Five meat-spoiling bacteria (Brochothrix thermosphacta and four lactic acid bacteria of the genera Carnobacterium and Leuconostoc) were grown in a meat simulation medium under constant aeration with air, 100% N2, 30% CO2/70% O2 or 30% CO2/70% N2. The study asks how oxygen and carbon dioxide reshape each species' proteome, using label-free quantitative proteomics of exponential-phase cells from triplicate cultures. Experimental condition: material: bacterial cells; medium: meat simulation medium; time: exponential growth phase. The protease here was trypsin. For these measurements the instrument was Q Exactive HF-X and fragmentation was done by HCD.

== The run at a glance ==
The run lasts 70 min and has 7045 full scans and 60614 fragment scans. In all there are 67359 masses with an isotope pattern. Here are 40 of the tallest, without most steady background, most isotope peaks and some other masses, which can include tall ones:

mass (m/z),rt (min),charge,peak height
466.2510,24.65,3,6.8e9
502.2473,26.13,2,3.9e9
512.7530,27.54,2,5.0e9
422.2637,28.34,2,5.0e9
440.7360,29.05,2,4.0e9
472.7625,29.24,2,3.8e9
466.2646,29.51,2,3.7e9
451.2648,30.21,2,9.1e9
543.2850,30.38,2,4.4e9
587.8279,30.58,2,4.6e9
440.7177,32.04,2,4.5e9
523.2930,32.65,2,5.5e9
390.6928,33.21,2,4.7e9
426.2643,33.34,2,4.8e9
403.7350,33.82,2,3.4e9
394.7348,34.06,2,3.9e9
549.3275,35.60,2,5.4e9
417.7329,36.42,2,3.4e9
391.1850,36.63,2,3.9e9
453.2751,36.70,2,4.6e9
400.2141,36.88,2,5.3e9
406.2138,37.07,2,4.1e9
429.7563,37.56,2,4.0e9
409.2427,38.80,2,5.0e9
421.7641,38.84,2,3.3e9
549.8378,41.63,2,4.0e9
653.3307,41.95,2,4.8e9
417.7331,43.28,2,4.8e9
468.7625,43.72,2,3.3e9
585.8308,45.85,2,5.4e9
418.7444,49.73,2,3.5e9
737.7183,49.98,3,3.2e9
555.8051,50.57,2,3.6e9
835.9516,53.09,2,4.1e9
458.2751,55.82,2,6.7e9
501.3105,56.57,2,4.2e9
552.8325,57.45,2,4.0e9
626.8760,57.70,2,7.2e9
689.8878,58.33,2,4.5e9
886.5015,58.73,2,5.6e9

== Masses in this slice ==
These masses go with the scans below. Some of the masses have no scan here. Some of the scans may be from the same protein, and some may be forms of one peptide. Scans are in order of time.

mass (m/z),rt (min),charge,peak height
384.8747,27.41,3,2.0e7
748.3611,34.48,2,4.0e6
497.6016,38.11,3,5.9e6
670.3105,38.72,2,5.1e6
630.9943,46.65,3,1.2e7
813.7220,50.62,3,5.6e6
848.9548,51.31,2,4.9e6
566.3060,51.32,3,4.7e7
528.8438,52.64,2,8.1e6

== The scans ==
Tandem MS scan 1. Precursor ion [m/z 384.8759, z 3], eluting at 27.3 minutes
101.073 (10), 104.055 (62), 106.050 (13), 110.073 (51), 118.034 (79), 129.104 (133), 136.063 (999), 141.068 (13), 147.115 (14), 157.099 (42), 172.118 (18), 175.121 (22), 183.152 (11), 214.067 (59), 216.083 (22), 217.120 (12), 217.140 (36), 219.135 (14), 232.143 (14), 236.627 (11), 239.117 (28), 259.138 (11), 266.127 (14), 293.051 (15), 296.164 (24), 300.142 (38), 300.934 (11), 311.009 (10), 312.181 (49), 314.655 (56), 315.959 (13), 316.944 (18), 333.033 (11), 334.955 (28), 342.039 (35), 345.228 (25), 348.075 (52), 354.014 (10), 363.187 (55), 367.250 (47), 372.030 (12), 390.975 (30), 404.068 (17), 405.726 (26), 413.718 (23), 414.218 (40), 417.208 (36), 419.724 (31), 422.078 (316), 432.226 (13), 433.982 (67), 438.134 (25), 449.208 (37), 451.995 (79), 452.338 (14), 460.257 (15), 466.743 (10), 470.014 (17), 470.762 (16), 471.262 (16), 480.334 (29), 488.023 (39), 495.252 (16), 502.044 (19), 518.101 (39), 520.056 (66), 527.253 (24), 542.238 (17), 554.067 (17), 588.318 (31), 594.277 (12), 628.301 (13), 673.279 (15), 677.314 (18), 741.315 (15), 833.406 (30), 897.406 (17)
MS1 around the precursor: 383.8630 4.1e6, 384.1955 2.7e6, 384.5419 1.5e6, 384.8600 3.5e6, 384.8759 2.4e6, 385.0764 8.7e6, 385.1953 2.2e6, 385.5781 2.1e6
Peaks accounted for: 175.121 y_1 +R | 312.181 y_2 +H | 542.238 y_4 +DD | 673.279 y_5 +M | 367.250 b_3 +RPI | 480.334 b_4 +I | 452.338 a_4 | 104.055 immonium M | 110.073 immonium H
Best candidate: RPIIMDDHR
Est. probability: 0.90
Runners-up: none in contention

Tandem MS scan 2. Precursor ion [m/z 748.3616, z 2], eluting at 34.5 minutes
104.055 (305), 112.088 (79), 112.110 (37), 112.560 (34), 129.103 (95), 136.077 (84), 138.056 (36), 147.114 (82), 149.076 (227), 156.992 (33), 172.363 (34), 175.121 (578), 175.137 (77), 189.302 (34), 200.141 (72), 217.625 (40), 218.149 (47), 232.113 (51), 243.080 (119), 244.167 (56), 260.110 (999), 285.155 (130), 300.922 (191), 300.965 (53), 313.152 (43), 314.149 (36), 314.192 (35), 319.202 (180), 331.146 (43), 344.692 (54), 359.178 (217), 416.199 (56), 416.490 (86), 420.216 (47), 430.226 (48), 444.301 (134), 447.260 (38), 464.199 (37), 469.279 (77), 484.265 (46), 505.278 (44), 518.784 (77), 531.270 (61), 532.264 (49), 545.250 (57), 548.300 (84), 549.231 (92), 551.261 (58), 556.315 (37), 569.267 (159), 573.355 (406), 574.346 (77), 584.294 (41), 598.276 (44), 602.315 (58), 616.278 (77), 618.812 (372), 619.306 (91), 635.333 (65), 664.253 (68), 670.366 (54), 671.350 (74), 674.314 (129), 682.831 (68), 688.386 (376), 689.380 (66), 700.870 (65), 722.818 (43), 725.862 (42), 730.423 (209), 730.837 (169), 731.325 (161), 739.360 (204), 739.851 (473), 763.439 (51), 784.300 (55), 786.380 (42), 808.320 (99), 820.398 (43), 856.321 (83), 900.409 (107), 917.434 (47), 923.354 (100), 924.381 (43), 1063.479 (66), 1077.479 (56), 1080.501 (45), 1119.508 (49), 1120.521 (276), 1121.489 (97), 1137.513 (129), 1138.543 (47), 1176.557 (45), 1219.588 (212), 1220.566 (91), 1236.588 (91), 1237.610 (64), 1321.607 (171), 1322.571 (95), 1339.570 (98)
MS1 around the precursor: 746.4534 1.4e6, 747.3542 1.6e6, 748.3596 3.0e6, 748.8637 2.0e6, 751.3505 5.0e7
Peaks accounted for: 175.121 y_1 +R | 444.301 y_3 +IR | 573.355 y_4 +E | 688.386 y_5 +D | 917.434 y_7 +ND | 1080.501 y_8 +Y | 1137.513 y_9 +G | 569.267 y_9²⁺ | 1236.588 y_10 +V | 618.812 y_10²⁺ | 682.831 y_11²⁺ +Q | 260.110 b_2 +MQ | 359.178 b_3 +V | 416.199 b_4 +G | 808.320 b_7 +YND | 923.354 b_8 +D | 1321.607 b_11 +EIR | 314.192 y_2-NH3 | 556.315 y_4-NH3 | 670.366 y_5-H2O | 671.350 y_5-NH3 | 786.380 y_6-NH3 | 900.409 y_7-NH3 | 1063.479 y_8-NH3 | 1119.508 y_9-H2O | 1120.521 y_9-NH3 | 1219.588 y_10-NH3 | 674.314 y_11-NH3²⁺ | 243.080 b_2-NH3 | 232.113 a_2 | 739.360 precursor-H2O²⁺ | 739.851 precursor-NH3²⁺ | 285.155 internal QVG | 104.055 immonium M | 112.088 immonium R-NH3 | 136.077 immonium Y
Best candidate: MQVGYNDDEIRR
Est. probability: 0.99
Runners-up: none in contention

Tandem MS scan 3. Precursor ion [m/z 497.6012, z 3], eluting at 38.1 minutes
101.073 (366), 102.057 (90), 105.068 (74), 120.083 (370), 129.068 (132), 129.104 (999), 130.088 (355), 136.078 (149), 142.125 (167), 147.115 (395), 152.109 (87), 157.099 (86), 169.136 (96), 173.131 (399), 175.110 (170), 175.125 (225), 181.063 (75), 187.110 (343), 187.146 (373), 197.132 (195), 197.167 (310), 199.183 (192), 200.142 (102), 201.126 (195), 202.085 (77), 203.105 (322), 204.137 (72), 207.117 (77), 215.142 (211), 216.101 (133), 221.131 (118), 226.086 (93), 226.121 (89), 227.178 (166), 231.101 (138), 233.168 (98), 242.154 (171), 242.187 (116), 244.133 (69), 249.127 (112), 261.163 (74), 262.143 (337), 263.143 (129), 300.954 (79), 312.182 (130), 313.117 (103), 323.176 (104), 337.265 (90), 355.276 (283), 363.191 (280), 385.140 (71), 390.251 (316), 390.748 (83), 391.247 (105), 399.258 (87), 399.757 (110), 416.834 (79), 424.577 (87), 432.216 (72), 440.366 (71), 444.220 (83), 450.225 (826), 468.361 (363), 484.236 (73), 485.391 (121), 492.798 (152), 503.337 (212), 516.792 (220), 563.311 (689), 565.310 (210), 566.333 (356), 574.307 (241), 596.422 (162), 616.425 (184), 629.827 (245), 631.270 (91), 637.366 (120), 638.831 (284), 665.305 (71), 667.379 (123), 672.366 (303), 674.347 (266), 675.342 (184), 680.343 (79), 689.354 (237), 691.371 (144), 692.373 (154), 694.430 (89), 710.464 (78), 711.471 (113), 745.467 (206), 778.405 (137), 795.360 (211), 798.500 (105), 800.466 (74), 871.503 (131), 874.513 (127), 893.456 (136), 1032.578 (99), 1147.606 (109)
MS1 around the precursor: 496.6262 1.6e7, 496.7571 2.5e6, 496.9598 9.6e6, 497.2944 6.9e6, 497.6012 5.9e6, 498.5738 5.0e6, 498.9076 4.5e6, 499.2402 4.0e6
Peaks accounted for: 152.109 y_2²⁺ +KR | 390.251 y_3 +S | 503.337 y_4 +I | 616.425 y_5 +L | 745.467 y_6 +E | 874.513 y_7 +E | 1032.578 y_9 +GT | 516.792 y_9²⁺ | 1147.606 y_10 +D | 574.307 y_10²⁺ | 638.831 y_11²⁺ +E | 689.354 y_12²⁺ +T | 215.142 b_2 +LT | 565.310 y_10-H2O²⁺ | 629.827 y_11-H2O²⁺ | 680.343 y_12-H2O²⁺ | 197.132 b_2-H2O | 187.146 a_2 | 102.057 immonium E
Best candidate: LTEDGTEELISKR
Est. probability: 0.99
Runners-up: none in contention
Probably mixed in: KLLLQNSQLSTDK/3 at m/z 496.63, with 147.115 y_1 | 242.187 b_2 | 262.143 y_2 | 355.276 b_3 | 363.191 y_3 | 450.225 y_4 | 468.361 b_4 | 563.311 y_5 | 596.422 b_5 | 691.371 y_6 | 710.464 b_6 | 778.405 y_7

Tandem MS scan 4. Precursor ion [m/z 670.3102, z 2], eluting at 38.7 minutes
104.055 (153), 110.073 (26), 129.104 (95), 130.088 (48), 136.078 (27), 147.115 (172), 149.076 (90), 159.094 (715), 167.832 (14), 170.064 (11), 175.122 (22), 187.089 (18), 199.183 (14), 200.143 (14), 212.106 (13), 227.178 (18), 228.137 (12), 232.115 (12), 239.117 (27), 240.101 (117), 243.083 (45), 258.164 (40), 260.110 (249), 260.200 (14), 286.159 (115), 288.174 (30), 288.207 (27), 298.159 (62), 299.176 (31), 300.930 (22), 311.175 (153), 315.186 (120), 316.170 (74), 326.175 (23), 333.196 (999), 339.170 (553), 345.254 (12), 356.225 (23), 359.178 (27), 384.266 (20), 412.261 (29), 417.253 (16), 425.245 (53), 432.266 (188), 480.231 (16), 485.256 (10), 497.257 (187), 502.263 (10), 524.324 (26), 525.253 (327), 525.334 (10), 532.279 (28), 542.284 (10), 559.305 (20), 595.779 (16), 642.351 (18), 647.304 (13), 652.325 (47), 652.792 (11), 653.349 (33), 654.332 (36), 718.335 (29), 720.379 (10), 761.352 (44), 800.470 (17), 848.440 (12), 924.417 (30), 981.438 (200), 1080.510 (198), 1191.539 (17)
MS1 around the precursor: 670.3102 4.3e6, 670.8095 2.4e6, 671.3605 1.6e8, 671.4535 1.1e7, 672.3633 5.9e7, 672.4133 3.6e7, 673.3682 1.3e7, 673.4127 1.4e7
Relative to scan 2, the neutral mass is about 156.10 Da lighter. The peaks in common include that scan's b_2, b_3 and y_1. Moved by the same mass: scan 2's y_3 to 288.207 (y_2 here), y_4 to 417.253 (y_3 here), y_5 to 532.279 (y_4 here), y_8 to 924.417 (y_7 here).
Peaks accounted for: 175.122 y_1 +R | 288.207 y_2 +I | 417.253 y_3 +E | 532.279 y_4 +D | 647.304 y_5 +D | 761.352 y_6 +N | 924.417 y_7 +Y | 981.438 y_8 +G | 1080.510 y_9 +V | 260.110 b_2 +MQ | 359.178 b_3 +V | 1191.539 y_10-NH3 | 595.779 y_10-H2O²⁺ | 243.083 b_2-NH3 | 232.115 a_2 | 104.055 immonium M | 136.078 immonium Y
Best candidate: MQVGYNDDEIR
Est. probability: 0.99
Runners-up: none in contention

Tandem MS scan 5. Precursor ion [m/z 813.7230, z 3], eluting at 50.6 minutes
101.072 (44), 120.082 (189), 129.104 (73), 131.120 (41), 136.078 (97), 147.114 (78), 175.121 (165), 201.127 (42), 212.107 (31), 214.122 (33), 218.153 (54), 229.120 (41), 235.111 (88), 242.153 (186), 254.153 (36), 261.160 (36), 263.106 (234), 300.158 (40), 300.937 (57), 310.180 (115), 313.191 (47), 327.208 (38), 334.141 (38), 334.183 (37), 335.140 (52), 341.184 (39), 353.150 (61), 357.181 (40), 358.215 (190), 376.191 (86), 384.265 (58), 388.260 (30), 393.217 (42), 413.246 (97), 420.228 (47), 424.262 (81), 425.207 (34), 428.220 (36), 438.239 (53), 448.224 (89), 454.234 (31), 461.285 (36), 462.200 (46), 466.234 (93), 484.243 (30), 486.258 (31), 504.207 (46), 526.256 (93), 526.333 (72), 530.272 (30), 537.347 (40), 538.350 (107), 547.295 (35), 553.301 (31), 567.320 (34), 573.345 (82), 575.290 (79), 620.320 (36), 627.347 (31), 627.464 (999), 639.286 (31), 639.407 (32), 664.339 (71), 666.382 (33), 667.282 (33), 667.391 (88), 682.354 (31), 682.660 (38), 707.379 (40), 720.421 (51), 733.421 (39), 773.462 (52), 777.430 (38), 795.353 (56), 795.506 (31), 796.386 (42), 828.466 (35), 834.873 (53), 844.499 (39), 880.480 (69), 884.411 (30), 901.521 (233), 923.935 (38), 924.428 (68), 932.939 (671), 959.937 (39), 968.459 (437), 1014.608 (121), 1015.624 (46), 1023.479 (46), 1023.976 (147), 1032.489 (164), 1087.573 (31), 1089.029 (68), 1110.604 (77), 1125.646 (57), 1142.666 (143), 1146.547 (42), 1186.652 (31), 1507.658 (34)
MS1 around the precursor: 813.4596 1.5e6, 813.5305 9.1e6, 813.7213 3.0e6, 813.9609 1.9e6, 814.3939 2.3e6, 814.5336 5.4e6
Peaks accounted for: 147.114 y_1 +K | 261.160 y_2 +N | 358.215 y_3 +P | 834.873 y_13²⁺ | 884.411 y_14²⁺ +V | 932.939 y_15²⁺ +P | 968.459 y_16²⁺ +A | 1032.489 y_17²⁺ +Q | 1089.029 y_18²⁺ +I | 1146.547 y_19²⁺ +D | 263.106 b_2 +FD | 376.191 b_3 +I | 575.290 b_5 +QA | 129.104 y_1-H2O | 341.184 y_3-NH3 | 923.935 y_15-H2O²⁺ | 924.428 y_15-NH3²⁺ | 959.937 y_16-NH3²⁺ | 1023.479 y_17-H2O²⁺ | 1023.976 y_17-NH3²⁺ | 235.111 a_2 | 547.295 a_5 | 313.191 internal IQA | 357.181 internal DIQ | 428.220 internal DIQA | 101.072 immonium Q | 120.082 immonium F
Best candidate: FDIQAPVSEFNRDEW(diox)NTPNK
Est. probability: 0.75
Runners-up: none in contention

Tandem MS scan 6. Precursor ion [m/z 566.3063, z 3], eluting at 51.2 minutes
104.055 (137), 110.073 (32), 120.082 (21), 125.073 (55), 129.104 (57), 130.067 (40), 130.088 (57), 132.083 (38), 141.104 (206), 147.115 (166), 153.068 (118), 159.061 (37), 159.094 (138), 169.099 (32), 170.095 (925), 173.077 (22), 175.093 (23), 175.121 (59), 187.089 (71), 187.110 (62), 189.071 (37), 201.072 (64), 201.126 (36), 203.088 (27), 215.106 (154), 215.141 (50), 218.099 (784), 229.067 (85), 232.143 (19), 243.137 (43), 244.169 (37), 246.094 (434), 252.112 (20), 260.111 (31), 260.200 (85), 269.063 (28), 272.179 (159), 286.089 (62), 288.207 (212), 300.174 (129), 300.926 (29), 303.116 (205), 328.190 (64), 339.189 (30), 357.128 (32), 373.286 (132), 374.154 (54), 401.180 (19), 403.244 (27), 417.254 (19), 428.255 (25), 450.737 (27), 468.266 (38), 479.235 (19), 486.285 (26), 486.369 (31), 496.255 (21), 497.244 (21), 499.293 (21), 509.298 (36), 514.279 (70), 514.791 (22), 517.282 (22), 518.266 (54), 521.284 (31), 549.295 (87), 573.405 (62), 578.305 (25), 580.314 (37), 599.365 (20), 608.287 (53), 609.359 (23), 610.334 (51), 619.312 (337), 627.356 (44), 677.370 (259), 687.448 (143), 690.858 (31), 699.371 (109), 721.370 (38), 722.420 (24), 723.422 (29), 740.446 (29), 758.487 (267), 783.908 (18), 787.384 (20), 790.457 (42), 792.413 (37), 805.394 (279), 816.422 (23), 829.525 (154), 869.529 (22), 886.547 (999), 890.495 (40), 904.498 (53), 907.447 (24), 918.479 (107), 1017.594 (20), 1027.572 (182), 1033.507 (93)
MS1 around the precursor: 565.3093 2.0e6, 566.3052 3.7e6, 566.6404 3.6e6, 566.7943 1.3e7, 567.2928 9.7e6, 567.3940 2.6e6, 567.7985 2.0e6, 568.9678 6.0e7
Peaks accounted for: 175.121 y_1 +R | 417.254 y_3 +IE | 580.314 y_4 +Y | 677.370 y_5 +P | 339.189 y_5²⁺ | 790.457 y_6 +I | 904.498 y_7 +N | 521.284 y_8²⁺ +H | 578.305 y_9²⁺ +N | 699.371 y_11²⁺ +LE | 792.413 y_12²⁺ +W | 300.174 b_2 +LW | 907.447 b_7 | 690.858 y_11-NH3²⁺ | 272.179 a_2 | 110.073 immonium H | 159.094 immonium W
Best candidate: LWLENHNIPYIER
Est. probability: 0.90
Runners-up: none in contention

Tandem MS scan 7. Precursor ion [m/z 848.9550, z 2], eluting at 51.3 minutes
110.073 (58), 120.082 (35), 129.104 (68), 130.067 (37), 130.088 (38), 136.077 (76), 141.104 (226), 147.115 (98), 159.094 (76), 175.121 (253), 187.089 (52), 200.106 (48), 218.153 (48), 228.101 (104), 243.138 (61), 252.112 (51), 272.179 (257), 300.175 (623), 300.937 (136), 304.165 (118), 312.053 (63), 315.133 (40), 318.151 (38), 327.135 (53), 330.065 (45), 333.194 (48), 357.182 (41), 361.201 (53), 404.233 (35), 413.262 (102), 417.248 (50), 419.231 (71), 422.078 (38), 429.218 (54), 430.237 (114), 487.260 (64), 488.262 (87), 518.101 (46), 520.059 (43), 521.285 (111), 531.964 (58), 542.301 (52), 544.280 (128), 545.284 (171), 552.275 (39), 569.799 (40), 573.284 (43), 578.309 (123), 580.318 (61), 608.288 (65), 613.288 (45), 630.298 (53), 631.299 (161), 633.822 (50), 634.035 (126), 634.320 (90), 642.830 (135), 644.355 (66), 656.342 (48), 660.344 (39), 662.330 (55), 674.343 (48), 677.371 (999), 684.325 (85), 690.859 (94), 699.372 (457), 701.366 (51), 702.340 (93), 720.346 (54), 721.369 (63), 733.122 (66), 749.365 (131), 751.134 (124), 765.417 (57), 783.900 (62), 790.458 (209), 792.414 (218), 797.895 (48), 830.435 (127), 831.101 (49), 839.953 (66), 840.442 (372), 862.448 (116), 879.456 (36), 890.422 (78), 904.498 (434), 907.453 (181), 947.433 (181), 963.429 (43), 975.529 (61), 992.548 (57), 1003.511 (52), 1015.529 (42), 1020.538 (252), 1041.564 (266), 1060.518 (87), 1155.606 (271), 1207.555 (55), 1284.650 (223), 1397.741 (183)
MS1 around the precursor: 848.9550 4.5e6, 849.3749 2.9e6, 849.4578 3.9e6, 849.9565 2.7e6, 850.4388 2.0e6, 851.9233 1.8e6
Same neutral mass as scan 6, at another charge and at about the same time. Shared peaks include scan 6's y_4, y_5, y_6, y_7, y_8²⁺, y_9²⁺, y_11²⁺ and y_12²⁺.
Peaks accounted for: 175.121 y_1 +R | 304.165 y_2 +E | 417.248 y_3 +I | 580.318 y_4 +Y | 677.371 y_5 +P | 790.458 y_6 +I | 904.498 y_7 +N | 1041.564 y_8 +H | 521.285 y_8²⁺ | 1155.606 y_9 +N | 578.309 y_9²⁺ | 1284.650 y_10 +E | 642.830 y_10²⁺ | 1397.741 y_11 +L | 699.372 y_11²⁺ | 792.414 y_12²⁺ +W | 300.175 b_2 +LW | 413.262 b_3 +L | 542.301 b_4 +E | 656.342 b_5 +N | 907.453 b_7 +HN | 1020.538 b_8 +I | 660.344 y_5-NH3 | 569.799 y_9-NH3²⁺ | 633.822 y_10-H2O²⁺ | 634.320 y_10-NH3²⁺ | 690.859 y_11-NH3²⁺ | 783.900 y_12-NH3²⁺ | 890.422 b_7-NH3 | 1003.511 b_8-NH3 | 272.179 a_2 | 879.456 a_7 | 992.548 a_8 | 839.953 precursor-H2O²⁺ | 840.442 precursor-NH3²⁺ | 243.138 internal LE | 252.112 internal NH | 357.182 internal LEN | 429.218 internal WLE | 110.073 immonium H | 136.077 immonium Y | 159.094 immonium W
Best candidate: LWLENHNIPYIER
Est. probability: 0.99
Runners-up: none in contention

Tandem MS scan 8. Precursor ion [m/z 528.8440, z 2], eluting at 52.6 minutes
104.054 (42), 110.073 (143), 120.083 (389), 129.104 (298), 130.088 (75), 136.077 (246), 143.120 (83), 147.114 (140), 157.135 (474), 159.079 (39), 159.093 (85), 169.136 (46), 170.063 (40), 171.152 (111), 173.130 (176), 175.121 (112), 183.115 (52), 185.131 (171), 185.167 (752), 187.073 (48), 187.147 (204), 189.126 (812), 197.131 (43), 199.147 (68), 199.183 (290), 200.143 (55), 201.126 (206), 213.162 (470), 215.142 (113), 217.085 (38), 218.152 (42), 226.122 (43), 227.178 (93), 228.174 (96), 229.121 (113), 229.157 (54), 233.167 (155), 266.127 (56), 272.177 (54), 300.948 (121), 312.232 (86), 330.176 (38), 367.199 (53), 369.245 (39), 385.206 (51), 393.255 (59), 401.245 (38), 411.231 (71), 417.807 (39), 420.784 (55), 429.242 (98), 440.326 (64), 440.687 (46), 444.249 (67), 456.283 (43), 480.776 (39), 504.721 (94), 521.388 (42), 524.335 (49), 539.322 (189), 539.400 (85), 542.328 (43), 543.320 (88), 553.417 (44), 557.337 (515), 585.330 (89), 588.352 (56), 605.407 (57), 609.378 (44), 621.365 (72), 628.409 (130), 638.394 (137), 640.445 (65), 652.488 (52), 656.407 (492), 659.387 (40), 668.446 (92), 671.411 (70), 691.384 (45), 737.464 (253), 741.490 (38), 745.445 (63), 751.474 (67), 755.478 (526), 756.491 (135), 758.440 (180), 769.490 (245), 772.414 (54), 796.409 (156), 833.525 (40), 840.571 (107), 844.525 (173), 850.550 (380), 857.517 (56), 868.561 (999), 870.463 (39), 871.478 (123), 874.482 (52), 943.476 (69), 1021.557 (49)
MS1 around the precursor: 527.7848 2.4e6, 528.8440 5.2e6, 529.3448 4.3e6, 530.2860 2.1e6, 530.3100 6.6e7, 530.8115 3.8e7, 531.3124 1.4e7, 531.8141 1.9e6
Peaks accounted for: 189.126 y_2 +IG | 844.525 y_8 | 213.162 b_2 +VI | 312.232 b_3 +V | 440.326 b_4 +K | 539.400 b_5 +V | 668.446 b_6 +E | 755.478 b_7 +S | 868.561 b_8 +L | 521.388 b_5-H2O | 737.464 b_7-H2O | 850.550 b_8-H2O | 185.167 a_2 | 640.445 a_6 | 840.571 a_8 | 429.242 internal VESL | 444.249 internal KVES
Best candidate: VIVKVESLIG
Est. probability: 0.99
Runners-up: none in contention

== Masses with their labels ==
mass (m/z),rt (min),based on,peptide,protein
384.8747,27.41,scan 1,RPIIMDDHR,"Arsenate reductase related protein, glutaredoxin family (A0ABM9UZD6)"
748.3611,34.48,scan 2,MQVGYNDDEIRR,"Arsenate reductase related protein, glutaredoxin family (A0ABM9UZD6)"
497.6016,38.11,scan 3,LTEDGTEELISKR,"Arsenate reductase related protein, glutaredoxin family (A0ABM9UZD6)"
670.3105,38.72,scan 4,MQVGYNDDEIR,"Arsenate reductase related protein, glutaredoxin family (A0ABM9UZD6)"
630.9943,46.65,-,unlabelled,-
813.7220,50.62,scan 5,FDIQAPVSEFNRDEW(diox)NTPNK (uncertain),"dltC, if the peptide is right"
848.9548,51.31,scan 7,LWLENHNIPYIER,"Arsenate reductase related protein, glutaredoxin family (A0ABM9UZD6)"
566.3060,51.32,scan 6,LWLENHNIPYIER,"Arsenate reductase related protein, glutaredoxin family (A0ABM9UZD6)"
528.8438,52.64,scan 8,VIVKVESLIG,dltC

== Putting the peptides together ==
- Scans 1, 2, 3, 4, 6 and 7: 5 peptides of Arsenate reductase related protein, glutaredoxin family (C122C_2006, A0ABM9UZD6). These scans cover residues 20-32, 50-62 and 94-114 of its 146 residues.